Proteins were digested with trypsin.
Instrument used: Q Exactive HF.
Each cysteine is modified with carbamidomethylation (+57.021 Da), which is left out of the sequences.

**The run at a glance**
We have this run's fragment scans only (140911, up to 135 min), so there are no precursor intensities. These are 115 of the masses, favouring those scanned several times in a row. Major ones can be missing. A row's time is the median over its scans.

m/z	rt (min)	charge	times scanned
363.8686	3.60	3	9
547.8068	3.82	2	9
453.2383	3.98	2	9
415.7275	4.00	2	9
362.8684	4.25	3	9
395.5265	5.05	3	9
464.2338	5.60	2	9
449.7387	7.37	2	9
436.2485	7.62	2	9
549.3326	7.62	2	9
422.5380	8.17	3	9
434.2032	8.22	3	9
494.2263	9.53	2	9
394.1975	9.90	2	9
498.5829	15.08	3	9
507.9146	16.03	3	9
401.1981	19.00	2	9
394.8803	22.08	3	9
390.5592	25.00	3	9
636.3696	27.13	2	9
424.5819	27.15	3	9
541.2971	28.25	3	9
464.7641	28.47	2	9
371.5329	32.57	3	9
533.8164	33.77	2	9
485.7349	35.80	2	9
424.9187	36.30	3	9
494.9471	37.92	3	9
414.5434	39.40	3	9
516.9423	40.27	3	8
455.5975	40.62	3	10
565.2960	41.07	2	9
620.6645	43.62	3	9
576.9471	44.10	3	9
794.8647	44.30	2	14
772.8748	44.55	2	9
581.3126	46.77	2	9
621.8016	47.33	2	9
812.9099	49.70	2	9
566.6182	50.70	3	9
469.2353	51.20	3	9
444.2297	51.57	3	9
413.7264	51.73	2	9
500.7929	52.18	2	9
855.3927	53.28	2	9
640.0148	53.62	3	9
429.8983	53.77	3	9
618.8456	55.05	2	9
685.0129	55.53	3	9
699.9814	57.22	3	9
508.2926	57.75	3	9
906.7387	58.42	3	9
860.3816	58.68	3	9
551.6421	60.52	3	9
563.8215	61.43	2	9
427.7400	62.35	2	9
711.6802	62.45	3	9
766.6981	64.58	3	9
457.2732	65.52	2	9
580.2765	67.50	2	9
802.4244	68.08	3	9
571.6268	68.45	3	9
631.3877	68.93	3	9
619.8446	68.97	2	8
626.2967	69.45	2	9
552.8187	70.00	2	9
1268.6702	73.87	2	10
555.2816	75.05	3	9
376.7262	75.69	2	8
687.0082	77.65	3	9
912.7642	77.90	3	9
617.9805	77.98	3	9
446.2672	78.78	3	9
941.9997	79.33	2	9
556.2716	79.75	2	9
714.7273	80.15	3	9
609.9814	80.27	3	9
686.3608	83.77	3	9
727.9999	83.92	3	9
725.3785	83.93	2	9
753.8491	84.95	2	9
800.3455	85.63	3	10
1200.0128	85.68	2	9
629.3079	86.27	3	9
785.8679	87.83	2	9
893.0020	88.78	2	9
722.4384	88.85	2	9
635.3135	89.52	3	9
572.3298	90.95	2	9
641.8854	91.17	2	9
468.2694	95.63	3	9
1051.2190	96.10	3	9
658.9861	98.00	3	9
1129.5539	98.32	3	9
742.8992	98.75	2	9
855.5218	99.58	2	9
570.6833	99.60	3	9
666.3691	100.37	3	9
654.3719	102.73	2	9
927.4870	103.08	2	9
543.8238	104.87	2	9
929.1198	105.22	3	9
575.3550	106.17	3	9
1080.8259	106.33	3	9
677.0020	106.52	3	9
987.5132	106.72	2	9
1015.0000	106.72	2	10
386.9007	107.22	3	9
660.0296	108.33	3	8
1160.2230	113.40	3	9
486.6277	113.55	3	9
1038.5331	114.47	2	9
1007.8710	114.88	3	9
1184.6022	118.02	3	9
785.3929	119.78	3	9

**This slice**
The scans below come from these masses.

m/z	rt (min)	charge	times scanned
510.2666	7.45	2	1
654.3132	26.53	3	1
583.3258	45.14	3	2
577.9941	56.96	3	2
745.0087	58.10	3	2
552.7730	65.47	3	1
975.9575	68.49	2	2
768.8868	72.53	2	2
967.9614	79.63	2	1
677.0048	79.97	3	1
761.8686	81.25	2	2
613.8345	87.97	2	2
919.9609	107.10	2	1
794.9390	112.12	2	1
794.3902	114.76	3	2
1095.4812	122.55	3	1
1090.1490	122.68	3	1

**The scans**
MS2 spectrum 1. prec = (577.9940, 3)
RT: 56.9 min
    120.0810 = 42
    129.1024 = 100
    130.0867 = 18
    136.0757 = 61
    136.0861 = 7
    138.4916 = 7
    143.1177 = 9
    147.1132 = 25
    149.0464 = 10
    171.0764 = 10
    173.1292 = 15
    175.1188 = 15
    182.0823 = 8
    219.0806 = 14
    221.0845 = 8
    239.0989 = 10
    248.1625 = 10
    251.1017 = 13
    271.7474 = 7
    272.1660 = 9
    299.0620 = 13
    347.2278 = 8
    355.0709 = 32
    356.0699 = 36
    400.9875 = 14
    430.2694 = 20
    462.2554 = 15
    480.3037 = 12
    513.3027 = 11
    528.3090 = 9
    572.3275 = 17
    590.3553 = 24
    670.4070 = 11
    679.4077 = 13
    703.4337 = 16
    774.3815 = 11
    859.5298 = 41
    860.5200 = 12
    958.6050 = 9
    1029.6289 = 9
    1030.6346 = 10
Leading candidate: DMKQTVAVGVIKDVTK
Confidence in the match: confident
Interpreted peaks: 129.1024 is y1-18, 130.0867 is y1-17, 147.1132 is y1, 219.0806 is a2, 248.1625 is y2, 347.2278 is y3, 430.2694 is y8^2+, 462.2554 is y4, 572.3275 is precursor-17^3+, 590.3553 is y5, 670.4070 is y13-18^2+, 679.4077 is y13^2+, 703.4337 is y6, 774.3815 is b7, 859.5298 is y8, 958.6050 is y9, 1029.6289 is y10, 1030.6346 is y10 13C

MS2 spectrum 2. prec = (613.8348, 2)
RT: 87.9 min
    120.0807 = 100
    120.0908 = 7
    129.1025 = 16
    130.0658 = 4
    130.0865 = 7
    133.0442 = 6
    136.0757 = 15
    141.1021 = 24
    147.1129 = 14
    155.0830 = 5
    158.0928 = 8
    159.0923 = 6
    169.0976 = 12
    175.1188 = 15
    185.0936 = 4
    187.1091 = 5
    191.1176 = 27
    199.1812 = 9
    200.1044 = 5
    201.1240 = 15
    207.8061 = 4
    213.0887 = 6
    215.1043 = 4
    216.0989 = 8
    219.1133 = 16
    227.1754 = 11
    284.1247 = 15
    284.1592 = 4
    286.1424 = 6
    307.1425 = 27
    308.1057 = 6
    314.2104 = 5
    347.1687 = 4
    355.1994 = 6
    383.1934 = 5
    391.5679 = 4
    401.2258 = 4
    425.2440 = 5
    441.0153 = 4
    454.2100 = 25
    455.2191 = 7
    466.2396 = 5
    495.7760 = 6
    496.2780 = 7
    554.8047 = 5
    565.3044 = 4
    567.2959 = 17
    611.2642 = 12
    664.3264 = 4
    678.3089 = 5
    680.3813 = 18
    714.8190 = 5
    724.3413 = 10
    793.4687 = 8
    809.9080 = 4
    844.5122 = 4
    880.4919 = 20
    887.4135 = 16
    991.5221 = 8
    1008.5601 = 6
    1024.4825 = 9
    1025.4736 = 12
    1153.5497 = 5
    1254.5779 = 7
Leading candidate: FAQSLLLFCK
Confidence in the match: confident
Interpreted peaks: 120.0807 is imm(F), 129.1025 is y1-18, 130.0865 is y1-17, 133.0442 is imm(C(cam)), 147.1129 is y1, 191.1176 is a2, 199.1812 is int LL-28, 200.1044 is int AQ, 201.1240 is int SL, 216.0989 is int QS, 219.1133 is b2, 227.1754 is int LL, 307.1425 is y2, 308.1057 is int FC, 347.1687 is b3, 454.2100 is y3, 495.7760 is y8-18^2+, 496.2780 is y8-18^2+ 13C, 567.2959 is y4, 680.3813 is y5, 793.4687 is y6, 880.4919 is y7, 991.5221 is y8-17, 1008.5601 is y8

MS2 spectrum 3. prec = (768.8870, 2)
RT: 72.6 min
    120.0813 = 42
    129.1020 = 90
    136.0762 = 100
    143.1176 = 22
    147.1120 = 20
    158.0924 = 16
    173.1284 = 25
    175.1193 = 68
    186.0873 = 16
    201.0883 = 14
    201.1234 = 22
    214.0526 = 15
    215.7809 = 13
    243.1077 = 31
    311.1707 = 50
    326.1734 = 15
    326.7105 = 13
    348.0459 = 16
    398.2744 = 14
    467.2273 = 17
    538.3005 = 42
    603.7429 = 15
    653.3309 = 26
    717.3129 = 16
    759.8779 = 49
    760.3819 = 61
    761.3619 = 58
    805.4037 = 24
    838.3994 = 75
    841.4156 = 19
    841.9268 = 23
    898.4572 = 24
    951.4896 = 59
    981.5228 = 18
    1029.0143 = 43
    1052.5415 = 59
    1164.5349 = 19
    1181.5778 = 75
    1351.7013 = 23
Leading candidate: QGGIETLANDYSLR
Confidence in the match: confident
Interpreted peaks: 136.0762 is imm(Y), 158.0924 is a2, 173.1284 is int SL-28, 175.1193 is y1, 186.0873 is b2, 201.1234 is int SL, 243.1077 is b3, 467.2273 is b5-18, 538.3005 is y4, 653.3309 is y5, 759.8779 is precursor-18^2+, 760.3819 is precursor-17^2+, 838.3994 is y7, 951.4896 is y8, 1052.5415 is y9, 1164.5349 is y10-17, 1181.5778 is y10, 1351.7013 is y12

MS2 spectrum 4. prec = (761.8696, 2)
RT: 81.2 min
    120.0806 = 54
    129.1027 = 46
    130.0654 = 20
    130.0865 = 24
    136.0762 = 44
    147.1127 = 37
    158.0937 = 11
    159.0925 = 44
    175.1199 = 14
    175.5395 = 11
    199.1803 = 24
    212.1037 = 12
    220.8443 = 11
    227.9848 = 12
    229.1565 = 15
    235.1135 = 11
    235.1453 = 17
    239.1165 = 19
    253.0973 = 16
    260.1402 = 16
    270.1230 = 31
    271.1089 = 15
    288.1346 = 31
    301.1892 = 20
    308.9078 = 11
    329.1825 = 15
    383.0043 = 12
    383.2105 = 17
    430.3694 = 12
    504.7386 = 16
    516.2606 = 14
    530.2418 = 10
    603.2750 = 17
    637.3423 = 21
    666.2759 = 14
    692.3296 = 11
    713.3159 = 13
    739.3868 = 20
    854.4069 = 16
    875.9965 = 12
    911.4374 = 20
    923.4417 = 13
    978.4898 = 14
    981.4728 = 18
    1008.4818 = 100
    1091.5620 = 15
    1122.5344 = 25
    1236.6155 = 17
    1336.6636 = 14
Leading candidate: WTLNPGDGAFYGPK
Confidence in the match: confident
Interpreted peaks: 120.0806 is imm(F), 129.1027 is y1-18, 130.0865 is y1-17, 136.0762 is imm(Y), 147.1127 is y1, 159.0925 is imm(W), 212.1037 is int NP, 260.1402 is a2, 270.1230 is b2-18, 288.1346 is b2, 301.1892 is y3, 329.1825 is int TLN, 383.2105 is b3-18, 504.7386 is y10^2+, 739.3868 is y7, 854.4069 is y8, 911.4374 is y9, 1008.4818 is y10, 1122.5344 is y11, 1336.6636 is y13

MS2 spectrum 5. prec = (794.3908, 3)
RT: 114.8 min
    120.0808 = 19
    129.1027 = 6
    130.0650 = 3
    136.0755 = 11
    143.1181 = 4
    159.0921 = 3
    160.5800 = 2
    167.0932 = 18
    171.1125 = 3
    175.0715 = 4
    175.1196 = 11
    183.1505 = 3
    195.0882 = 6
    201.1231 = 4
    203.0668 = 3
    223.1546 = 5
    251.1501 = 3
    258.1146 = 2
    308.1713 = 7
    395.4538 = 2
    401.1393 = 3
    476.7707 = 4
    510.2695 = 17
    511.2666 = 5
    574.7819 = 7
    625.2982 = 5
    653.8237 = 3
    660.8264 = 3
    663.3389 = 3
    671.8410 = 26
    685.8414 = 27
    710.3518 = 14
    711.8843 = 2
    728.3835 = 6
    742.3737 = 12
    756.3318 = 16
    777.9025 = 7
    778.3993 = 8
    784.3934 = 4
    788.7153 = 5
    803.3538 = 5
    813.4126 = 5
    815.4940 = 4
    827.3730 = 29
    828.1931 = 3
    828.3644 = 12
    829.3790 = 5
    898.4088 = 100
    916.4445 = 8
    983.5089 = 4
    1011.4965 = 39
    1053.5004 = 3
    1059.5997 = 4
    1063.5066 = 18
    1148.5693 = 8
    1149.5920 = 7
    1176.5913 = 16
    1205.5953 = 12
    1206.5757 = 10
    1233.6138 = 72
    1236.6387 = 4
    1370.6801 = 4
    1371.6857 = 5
Leading candidate: DSTDLRDLFIGHIAAM[Oxidation]DTFAR
Confidence in the match: confident
Interpreted peaks: 120.0808 is imm(F), 143.1181 is int IG-28, 167.0932 is int GH-28, 171.1125 is int IG, 175.0715 is a2, 175.1196 is y1, 195.0882 is int GH, 203.0668 is b2, 223.1546 is int HI-28, 251.1501 is int HI, 308.1713 is int IGH, 574.7819 is y10^2+, 685.8414 is b12^2+, 756.3318 is y6, 777.9025 is b14^2+, 778.3993 is b14^2+ 13C, 788.7153 is precursor-17^3+, 803.3538 is b7, 813.4126 is b15^2+, 827.3730 is y7, 898.4088 is y8, 916.4445 is b8, 1011.4965 is y9, 1063.5066 is b9, 1176.5913 is b10, 1233.6138 is b11, 1370.6801 is b12, 1371.6857 is b12 13C

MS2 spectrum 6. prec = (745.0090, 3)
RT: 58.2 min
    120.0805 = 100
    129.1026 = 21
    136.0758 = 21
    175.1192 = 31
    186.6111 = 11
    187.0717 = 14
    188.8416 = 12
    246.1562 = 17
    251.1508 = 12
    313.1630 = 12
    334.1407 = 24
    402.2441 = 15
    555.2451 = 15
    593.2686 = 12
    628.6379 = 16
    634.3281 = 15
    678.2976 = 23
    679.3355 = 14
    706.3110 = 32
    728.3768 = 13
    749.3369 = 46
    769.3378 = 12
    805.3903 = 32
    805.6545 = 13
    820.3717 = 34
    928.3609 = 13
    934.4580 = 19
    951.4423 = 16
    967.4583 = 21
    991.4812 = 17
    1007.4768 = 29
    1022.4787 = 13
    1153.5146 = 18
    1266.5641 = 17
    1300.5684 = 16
Leading candidate: LHPDENVQFGEFAAQCSQR
Confidence in the match: confident
Interpreted peaks: 120.0805 is imm(F), 175.1192 is y1, 187.0717 is int GE, 251.1508 is b2, 334.1407 is int FGE, 555.2451 is int PDENV, 678.2976 is y5, 706.3110 is b6, 749.3369 is y6, 805.3903 is b7, 820.3717 is y7, 967.4583 is y8, 1153.5146 is y10, 1266.5641 is b11, 1300.5684 is y11

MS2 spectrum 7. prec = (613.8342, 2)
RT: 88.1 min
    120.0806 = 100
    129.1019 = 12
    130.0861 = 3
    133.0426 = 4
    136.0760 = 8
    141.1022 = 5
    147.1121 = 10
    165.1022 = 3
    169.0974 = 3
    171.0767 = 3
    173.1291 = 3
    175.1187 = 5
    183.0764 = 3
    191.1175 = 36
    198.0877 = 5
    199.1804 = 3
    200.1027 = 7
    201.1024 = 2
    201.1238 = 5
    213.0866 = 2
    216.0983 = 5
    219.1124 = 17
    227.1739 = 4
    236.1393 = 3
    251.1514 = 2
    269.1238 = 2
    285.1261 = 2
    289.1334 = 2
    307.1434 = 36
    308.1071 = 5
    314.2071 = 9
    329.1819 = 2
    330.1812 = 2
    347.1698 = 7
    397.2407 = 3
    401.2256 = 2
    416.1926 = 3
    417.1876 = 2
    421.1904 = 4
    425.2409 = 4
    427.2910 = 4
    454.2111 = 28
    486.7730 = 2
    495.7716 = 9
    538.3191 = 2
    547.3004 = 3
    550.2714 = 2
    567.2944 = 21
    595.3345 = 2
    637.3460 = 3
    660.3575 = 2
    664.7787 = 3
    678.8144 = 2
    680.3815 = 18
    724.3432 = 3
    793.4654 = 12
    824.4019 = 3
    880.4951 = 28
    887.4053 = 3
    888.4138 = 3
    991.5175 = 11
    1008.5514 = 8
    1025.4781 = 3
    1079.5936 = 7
Same precursor as scan 2 and at about the same time. The peaks in common include that scan's y1, y2, y3, y4, y5, y6, y7 and y8.
Leading candidate: FAQSLLLFCK
Confidence in the match: confident
Interpreted peaks: 120.0806 is imm(F), 129.1019 is y1-18, 130.0861 is y1-17, 133.0426 is imm(C(cam)), 147.1121 is y1, 173.1291 is int SL-28, 191.1175 is a2, 198.0877 is int QS-18, 199.1804 is int LL-28, 200.1027 is int AQ, 201.1024 is b2-18, 201.1238 is int SL, 216.0983 is int QS, 219.1124 is b2, 227.1739 is int LL, 289.1334 is y2-18, 307.1434 is y2, 308.1071 is int FC, 314.2071 is int SLL, 329.1819 is int QSL, 347.1698 is b3, 397.2407 is y6^2+, 416.1926 is b4-18, 421.1904 is int LFC, 427.2910 is int SLLL, 454.2111 is y3, 495.7716 is y8-18^2+, 550.2714 is y4-17, 567.2944 is y4, 680.3815 is y5, 793.4654 is y6, 880.4951 is y7, 991.5175 is y8-17, 1008.5514 is y8, 1079.5936 is y9

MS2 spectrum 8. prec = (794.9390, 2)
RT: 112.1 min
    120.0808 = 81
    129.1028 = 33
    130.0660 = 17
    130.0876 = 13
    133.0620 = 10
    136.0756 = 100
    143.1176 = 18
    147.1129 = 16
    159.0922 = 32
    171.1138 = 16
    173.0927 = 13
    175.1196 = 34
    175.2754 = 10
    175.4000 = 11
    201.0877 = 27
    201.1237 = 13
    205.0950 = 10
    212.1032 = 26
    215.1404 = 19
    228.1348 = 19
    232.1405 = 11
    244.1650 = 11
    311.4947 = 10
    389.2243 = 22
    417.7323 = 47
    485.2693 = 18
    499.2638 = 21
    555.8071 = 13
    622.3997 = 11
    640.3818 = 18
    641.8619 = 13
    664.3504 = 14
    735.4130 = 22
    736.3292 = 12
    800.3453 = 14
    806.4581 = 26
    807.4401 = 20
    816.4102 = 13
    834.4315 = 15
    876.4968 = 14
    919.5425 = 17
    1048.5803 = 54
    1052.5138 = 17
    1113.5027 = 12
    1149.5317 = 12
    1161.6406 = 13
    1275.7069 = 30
Leading candidate: EAINIELAFQTIAR
Confidence in the match: confident
Interpreted peaks: 120.0808 is imm(F), 173.0927 is a2, 175.1196 is y1, 201.0877 is b2, 735.4130 is y6, 806.4581 is y7, 919.5425 is y8, 1048.5803 is y9, 1275.7069 is y11

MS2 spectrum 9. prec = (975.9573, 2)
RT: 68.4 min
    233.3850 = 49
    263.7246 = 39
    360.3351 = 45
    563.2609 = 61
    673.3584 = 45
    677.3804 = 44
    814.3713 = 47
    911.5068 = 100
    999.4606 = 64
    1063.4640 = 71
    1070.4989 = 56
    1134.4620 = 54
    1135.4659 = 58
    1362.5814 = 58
Leading candidate: STLSSLDLANAADEGPM[Oxidation]SR
Confidence in the match: tentative
Interpreted peaks: 563.2609 is y5, 814.3713 is y8-64, 1063.4640 is y10, 1134.4620 is y11, 1135.4659 is y11 13C, 1362.5814 is y13

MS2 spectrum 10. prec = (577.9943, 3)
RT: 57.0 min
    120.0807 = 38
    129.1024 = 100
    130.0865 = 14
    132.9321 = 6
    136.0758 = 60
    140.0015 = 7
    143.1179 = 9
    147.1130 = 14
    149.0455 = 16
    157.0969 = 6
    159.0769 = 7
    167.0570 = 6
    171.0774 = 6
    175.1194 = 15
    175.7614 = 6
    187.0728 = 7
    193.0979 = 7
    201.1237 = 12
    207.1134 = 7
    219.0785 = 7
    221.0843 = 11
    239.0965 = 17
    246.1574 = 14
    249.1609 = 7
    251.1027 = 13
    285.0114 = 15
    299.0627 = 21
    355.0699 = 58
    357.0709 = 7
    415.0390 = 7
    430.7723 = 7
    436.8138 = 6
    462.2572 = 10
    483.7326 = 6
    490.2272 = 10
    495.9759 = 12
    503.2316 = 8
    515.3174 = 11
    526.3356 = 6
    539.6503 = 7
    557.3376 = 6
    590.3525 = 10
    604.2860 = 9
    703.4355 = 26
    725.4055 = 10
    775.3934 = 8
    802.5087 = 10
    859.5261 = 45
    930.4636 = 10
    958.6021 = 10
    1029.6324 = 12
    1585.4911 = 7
Same precursor as scan 1 and at about the same time. Recurring here: scan 1's y1, y4, y5, y6, y8, y9 and y10.
Leading candidate: DMKQTVAVGVIKDVTK
Confidence in the match: confident
Interpreted peaks: 129.1024 is y1-18, 130.0865 is y1-17, 147.1130 is y1, 219.0785 is a2, 462.2572 is y4, 495.9759 is y14^3+, 503.2316 is b4, 515.3174 is y10^2+, 539.6503 is y15^3+, 590.3525 is y5, 604.2860 is b5, 703.4355 is y6, 802.5087 is y7, 859.5261 is y8, 930.4636 is b9, 958.6021 is y9, 1029.6324 is y10

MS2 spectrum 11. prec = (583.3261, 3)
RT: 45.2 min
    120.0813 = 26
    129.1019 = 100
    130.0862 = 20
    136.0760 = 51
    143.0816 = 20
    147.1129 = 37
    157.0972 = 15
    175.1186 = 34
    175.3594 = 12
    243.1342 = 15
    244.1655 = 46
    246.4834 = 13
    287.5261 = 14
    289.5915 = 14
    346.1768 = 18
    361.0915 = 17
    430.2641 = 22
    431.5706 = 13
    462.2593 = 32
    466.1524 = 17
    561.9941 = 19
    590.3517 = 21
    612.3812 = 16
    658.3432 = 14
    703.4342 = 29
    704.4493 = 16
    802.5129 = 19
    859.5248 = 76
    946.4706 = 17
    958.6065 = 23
Against scan 10, the neutral mass is about 16.00 Da heavier. Shared peaks include that scan's y1, y4, y5, y6, y7, y8 and y9. Moved by the same mass: that scan's b9 to 946.4706.
Leading candidate: DM[Oxidation]KQTVAVGVIKDVTK
Confidence in the match: fairly confident
Interpreted peaks: 129.1019 is y1-18, 130.0862 is y1-17, 147.1129 is y1, 430.2641 is y8^2+, 462.2593 is y4, 561.9941 is precursor-64^3+, 590.3517 is y5, 703.4342 is y6, 802.5129 is y7, 859.5248 is y8, 946.4706 is b9, 958.6065 is y9

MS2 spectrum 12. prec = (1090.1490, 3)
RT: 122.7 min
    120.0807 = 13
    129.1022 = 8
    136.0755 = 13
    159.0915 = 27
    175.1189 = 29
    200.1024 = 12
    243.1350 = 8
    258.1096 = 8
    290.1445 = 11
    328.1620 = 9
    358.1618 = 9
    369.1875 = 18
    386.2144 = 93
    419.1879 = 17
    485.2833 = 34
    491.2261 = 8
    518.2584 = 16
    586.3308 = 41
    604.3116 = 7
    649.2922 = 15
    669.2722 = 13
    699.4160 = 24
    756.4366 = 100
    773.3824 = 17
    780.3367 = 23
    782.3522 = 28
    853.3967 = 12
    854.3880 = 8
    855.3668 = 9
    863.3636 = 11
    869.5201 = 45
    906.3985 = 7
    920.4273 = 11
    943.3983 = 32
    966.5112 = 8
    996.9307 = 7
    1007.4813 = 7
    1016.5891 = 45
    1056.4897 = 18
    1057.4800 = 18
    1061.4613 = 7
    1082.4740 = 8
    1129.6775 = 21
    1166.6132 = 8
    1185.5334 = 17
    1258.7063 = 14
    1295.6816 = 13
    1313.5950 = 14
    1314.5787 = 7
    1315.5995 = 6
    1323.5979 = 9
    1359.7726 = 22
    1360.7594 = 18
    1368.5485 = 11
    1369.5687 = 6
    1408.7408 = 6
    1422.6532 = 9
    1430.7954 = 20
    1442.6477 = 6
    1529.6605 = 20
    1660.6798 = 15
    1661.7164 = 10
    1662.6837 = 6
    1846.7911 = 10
Leading candidate: AQQYLFDAGEAEVWMSEQELYMMVEDR
Confidence in the match: confident
Interpreted peaks: 120.0807 is imm(F), 136.0755 is imm(Y), 159.0915 is imm(W), 175.1189 is y1, 200.1024 is b2, 258.1096 is int AGE, 290.1445 is y2, 328.1620 is b3, 419.1879 is y3, 491.2261 is b4, 518.2584 is y4, 604.3116 is b5, 649.2922 is y5, 780.3367 is y6, 920.4273 is b8-17, 943.3983 is y7, 1056.4897 is y8, 1185.5334 is y9, 1313.5950 is y10, 1323.5979 is b12, 1422.6532 is b13, 1442.6477 is y11, 1529.6605 is y12, 1660.6798 is y13, 1846.7911 is y14

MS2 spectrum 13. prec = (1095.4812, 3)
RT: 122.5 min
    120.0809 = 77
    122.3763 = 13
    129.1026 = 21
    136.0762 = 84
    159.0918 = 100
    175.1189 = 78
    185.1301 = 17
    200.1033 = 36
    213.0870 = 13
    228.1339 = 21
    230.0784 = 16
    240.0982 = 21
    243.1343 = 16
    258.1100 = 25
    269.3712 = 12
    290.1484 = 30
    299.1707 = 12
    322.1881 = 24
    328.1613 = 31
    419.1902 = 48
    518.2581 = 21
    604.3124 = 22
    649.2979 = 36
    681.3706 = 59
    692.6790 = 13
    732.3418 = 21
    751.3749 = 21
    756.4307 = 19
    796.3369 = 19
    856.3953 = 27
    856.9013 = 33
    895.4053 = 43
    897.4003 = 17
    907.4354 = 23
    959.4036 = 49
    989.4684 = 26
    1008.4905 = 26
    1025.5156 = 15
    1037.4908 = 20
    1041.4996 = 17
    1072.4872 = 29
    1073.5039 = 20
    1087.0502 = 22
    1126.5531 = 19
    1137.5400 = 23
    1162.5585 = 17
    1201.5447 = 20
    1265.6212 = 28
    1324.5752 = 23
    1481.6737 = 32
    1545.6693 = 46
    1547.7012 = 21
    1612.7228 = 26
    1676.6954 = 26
Compared with scan 12, this peptide measures about 16.00 Da heavier. Shared peaks include scan 12's b2, b3, b5, y1, y2, y3, y4 and y5. Moved by the same mass: scan 12's y6 to 796.3369, y7 to 959.4036, y8 to 1072.4872, y9 to 1201.5447, y12 to 1545.6693.
Leading candidate: AQQYLFDAGEAEVWMSEQELYM[Oxidation]MVEDR
Confidence in the match: confident
Interpreted peaks: 120.0809 is imm(F), 136.0762 is imm(Y), 159.0918 is imm(W), 175.1189 is y1, 200.1033 is b2, 240.0982 is int EQ-18, 243.1343 is int EL, 258.1100 is int EQ, 290.1484 is y2, 328.1613 is b3, 419.1902 is y3, 518.2581 is y4, 604.3124 is b5, 649.2979 is y5, 732.3418 is y6-64, 751.3749 is b6, 796.3369 is y6, 895.4053 is y7-64, 959.4036 is y7, 1008.4905 is y8-64, 1072.4872 is y8, 1201.5447 is y9, 1545.6693 is y12, 1676.6954 is y13

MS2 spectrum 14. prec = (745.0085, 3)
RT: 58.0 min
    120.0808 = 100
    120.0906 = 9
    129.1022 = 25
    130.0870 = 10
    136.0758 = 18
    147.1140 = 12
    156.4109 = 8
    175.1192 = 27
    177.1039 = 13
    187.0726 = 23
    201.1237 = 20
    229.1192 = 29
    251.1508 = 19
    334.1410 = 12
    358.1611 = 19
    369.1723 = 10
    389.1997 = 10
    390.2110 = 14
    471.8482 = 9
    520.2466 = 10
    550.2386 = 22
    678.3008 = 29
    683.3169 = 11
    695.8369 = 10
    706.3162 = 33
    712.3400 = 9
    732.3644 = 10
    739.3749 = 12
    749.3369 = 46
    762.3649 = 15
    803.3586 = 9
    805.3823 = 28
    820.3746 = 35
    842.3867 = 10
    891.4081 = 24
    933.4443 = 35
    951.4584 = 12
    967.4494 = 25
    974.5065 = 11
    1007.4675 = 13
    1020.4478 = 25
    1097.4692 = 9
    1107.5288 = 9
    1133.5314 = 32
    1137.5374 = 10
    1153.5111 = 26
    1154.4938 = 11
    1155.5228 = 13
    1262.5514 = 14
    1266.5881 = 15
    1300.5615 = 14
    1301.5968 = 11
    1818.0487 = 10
Same precursor as scan 6 and at about the same time. Shared peaks include scan 6's b11, y1, y5, y6, y7, y8, y10 and y11.
Leading candidate: LHPDENVQFGEFAAQCSQR
Confidence in the match: confident
Interpreted peaks: 120.0808 is imm(F), 175.1192 is y1, 187.0726 is int GE, 251.1508 is b2, 334.1410 is int FGE, 390.2110 is y3, 550.2386 is y4, 678.3008 is y5, 706.3162 is b6, 749.3369 is y6, 803.3586 is y7-17, 805.3823 is b7, 820.3746 is y7, 842.3867 is b15^2+, 933.4443 is b8, 967.4494 is y8, 1137.5374 is b10, 1153.5111 is y10, 1266.5881 is b11, 1300.5615 is y11

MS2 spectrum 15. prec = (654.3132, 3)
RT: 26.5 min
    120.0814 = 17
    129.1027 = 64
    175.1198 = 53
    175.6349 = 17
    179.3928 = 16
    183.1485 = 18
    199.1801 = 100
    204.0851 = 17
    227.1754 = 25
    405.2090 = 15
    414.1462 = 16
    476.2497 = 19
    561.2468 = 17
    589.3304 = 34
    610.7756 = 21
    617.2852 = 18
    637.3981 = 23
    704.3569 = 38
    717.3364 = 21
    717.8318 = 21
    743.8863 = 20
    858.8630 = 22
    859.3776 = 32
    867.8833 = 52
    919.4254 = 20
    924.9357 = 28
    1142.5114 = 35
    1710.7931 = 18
Leading candidate: IIEGDKYGEDHDLATER
Confidence in the match: confident
Interpreted peaks: 175.1198 is y1, 199.1801 is a2, 227.1754 is b2, 405.2090 is y3, 476.2497 is y4, 589.3304 is y5, 704.3569 is y6, 717.3364 is y12^2+, 717.8318 is y12^2+ 13C, 867.8833 is y15^2+, 1142.5114 is y10

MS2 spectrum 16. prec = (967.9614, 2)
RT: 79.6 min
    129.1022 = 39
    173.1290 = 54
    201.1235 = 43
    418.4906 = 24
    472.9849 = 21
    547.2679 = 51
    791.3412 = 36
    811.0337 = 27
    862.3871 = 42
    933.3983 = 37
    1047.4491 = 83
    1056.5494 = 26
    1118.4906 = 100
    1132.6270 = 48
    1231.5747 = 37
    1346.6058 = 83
Leading candidate: STLSSLDLANAADEGPMSR
Confidence in the match: fairly confident
Interpreted peaks: 173.1290 is int LS-28, 201.1235 is int LS, 547.2679 is y5, 791.3412 is y7, 862.3871 is y8, 933.3983 is y9, 1047.4491 is y10, 1118.4906 is y11, 1231.5747 is y12, 1346.6058 is y13

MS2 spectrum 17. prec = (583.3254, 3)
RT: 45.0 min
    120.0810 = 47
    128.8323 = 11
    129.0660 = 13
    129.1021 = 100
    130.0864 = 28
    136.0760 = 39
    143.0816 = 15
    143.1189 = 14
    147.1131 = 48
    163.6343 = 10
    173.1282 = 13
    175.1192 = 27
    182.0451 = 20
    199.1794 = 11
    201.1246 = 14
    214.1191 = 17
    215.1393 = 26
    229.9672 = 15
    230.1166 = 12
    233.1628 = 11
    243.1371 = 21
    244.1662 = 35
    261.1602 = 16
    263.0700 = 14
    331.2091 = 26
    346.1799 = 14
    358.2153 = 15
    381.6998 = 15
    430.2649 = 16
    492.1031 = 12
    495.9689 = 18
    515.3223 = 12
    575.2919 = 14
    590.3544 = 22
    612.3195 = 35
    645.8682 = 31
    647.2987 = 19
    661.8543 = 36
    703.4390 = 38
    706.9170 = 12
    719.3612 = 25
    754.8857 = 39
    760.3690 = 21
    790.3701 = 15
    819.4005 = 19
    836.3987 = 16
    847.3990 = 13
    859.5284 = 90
Same precursor as scan 11 and at about the same time. Shared peaks include scan 11's y1, y5, y6, y8 and y8^2+.
Leading candidate: DM[Oxidation]KQTVAVGVIKDVTK
Confidence in the match: fairly confident
Interpreted peaks: 129.1021 is y1-18, 130.0864 is y1-17, 147.1131 is y1, 263.0700 is b2, 430.2649 is y8^2+, 515.3223 is y10^2+, 590.3544 is y5, 703.4390 is y6, 790.3701 is b7, 859.5284 is y8

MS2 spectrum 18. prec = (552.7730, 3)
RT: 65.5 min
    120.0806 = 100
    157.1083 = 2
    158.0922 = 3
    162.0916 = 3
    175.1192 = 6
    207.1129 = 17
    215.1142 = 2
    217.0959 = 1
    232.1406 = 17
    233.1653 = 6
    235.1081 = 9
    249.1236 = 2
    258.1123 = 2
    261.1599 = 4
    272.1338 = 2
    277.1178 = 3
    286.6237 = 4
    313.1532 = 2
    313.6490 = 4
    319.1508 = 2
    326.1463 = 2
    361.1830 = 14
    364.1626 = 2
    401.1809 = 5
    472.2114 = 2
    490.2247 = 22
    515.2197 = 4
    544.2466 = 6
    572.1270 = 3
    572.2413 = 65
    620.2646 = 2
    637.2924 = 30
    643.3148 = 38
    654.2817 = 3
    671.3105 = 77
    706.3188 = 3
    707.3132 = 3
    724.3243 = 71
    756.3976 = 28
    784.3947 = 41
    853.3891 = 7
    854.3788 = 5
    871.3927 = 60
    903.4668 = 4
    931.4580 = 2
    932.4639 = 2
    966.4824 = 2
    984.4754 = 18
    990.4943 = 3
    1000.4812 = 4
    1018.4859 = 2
Leading candidate: unknown

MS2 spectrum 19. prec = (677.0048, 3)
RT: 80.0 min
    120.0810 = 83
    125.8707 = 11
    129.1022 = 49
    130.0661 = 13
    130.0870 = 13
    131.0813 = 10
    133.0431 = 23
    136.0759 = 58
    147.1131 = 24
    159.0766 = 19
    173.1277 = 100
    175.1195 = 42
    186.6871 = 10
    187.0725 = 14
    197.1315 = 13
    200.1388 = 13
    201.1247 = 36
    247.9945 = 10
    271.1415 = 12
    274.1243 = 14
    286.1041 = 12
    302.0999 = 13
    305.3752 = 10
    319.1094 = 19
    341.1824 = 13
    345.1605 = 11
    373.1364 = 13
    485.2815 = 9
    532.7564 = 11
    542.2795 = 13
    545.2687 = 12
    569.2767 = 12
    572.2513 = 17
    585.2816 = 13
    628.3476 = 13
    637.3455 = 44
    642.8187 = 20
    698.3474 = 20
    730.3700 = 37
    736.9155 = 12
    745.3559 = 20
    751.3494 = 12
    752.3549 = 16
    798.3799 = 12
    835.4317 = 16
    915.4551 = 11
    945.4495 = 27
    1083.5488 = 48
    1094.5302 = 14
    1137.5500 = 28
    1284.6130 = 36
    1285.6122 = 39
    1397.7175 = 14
Leading candidate: TVSACLLFGNMQFKQER
Confidence in the match: fairly confident
Interpreted peaks: 120.0810 is imm(F), 133.0431 is imm(C(cam)), 173.1277 is a2, 175.1195 is y1, 201.1247 is b2, 319.1094 is int SAC, 341.1824 is b4-18, 345.1605 is int ACL, 569.2767 is y9^2+, 642.8187 is y10^2+, 835.4317 is y6, 1137.5500 is y9, 1284.6130 is y10, 1285.6122 is y10 13C, 1397.7175 is y11

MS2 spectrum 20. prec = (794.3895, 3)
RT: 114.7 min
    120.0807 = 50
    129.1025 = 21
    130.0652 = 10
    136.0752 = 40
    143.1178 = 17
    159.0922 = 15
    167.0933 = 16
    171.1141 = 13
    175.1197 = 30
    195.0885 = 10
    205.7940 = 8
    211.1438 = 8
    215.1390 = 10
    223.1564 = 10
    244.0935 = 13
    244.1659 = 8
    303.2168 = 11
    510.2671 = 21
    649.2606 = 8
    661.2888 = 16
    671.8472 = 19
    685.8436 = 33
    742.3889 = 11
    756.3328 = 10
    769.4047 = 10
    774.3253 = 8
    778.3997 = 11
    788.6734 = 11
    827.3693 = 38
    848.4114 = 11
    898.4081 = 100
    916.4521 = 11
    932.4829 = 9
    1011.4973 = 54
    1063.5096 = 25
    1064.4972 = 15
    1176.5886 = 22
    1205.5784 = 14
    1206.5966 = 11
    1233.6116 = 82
Same precursor as scan 5 and at about the same time. Shared peaks include that scan's b10, b11, b12^2+, y1, y6, y7, y8 and y9.
Leading candidate: DSTDLRDLFIGHIAAM[Oxidation]DTFAR
Confidence in the match: fairly confident
Interpreted peaks: 120.0807 is imm(F), 143.1178 is int IG-28, 167.0933 is int GH-28, 171.1141 is int IG, 175.1197 is y1, 195.0885 is int GH, 685.8436 is b12^2+, 742.3889 is b13^2+, 756.3328 is y6, 827.3693 is y7, 898.4081 is y8, 916.4521 is b8, 1011.4973 is y9, 1063.5096 is b9, 1176.5886 is b10, 1205.5784 is y11, 1233.6116 is b11

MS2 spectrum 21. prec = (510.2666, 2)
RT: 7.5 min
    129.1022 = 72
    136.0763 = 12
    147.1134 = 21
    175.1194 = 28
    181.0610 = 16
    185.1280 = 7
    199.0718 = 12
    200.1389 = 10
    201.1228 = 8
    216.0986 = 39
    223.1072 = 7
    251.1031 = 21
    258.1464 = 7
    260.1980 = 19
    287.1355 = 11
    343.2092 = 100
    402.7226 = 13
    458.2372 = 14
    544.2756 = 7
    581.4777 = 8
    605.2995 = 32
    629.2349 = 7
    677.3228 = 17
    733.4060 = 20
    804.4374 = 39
Leading candidate: SQAKFDPAR
Confidence in the match: confident
Interpreted peaks: 175.1194 is y1, 199.0718 is b2-17, 200.1389 is int AK, 216.0986 is b2, 287.1355 is b3, 343.2092 is y3, 402.7226 is y7^2+, 458.2372 is y4, 605.2995 is y5, 677.3228 is b6, 733.4060 is y6, 804.4374 is y7

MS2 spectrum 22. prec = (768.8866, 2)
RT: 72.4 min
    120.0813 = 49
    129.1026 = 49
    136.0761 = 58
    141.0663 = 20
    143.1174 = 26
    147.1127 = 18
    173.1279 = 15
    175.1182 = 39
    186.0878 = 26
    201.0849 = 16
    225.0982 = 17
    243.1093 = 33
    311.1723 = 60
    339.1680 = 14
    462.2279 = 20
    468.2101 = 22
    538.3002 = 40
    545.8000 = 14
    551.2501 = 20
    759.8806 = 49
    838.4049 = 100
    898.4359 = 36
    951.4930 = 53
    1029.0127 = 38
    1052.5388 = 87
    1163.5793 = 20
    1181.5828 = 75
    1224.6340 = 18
Same precursor as scan 3 and at about the same time. Shared peaks include that scan's b2, b3, y1, y4, y7, y8, y9 and y10.
Leading candidate: QGGIETLANDYSLR
Confidence in the match: confident
Interpreted peaks: 136.0761 is imm(Y), 175.1182 is y1, 186.0878 is b2, 225.0982 is b3-18, 243.1093 is b3, 339.1680 is b4-17, 468.2101 is b5-17, 538.3002 is y4, 759.8806 is precursor-18^2+, 838.4049 is y7, 951.4930 is y8, 1052.5388 is y9, 1163.5793 is y10-18, 1181.5828 is y10

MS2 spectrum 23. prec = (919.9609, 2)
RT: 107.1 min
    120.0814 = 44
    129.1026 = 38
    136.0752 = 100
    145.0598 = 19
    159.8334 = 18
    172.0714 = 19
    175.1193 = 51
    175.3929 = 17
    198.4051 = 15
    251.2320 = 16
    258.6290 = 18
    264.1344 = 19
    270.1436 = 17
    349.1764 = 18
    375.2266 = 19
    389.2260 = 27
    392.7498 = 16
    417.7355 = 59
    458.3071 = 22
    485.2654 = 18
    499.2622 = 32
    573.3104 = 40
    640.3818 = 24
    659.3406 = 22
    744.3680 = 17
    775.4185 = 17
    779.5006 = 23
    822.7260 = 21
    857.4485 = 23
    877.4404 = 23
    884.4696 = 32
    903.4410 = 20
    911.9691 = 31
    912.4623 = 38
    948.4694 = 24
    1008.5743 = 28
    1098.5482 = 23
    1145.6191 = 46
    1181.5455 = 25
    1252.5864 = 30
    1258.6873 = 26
Leading candidate: no reliable match

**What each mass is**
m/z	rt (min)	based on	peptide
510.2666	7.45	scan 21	SQAKFDPAR
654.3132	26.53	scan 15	IIEGDKYGEDHDLATER
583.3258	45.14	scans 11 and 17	DM[Oxidation]KQTVAVGVIKDVTK
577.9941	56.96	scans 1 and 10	DMKQTVAVGVIKDVTK
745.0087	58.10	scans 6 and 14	LHPDENVQFGEFAAQCSQR
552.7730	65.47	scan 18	unknown
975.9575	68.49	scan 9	STLSSLDLANAADEGPM[Oxidation]SR (uncertain)
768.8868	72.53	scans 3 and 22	QGGIETLANDYSLR
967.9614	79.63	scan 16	STLSSLDLANAADEGPMSR
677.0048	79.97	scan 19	TVSACLLFGNMQFKQER
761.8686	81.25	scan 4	WTLNPGDGAFYGPK
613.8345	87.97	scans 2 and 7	FAQSLLLFCK
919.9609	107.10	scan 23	unknown
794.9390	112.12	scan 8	EAINIELAFQTIAR
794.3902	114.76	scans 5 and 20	DSTDLRDLFIGHIAAM[Oxidation]DTFAR
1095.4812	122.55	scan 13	AQQYLFDAGEAEVWMSEQELYM[Oxidation]MVEDR
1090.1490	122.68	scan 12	AQQYLFDAGEAEVWMSEQELYMMVEDR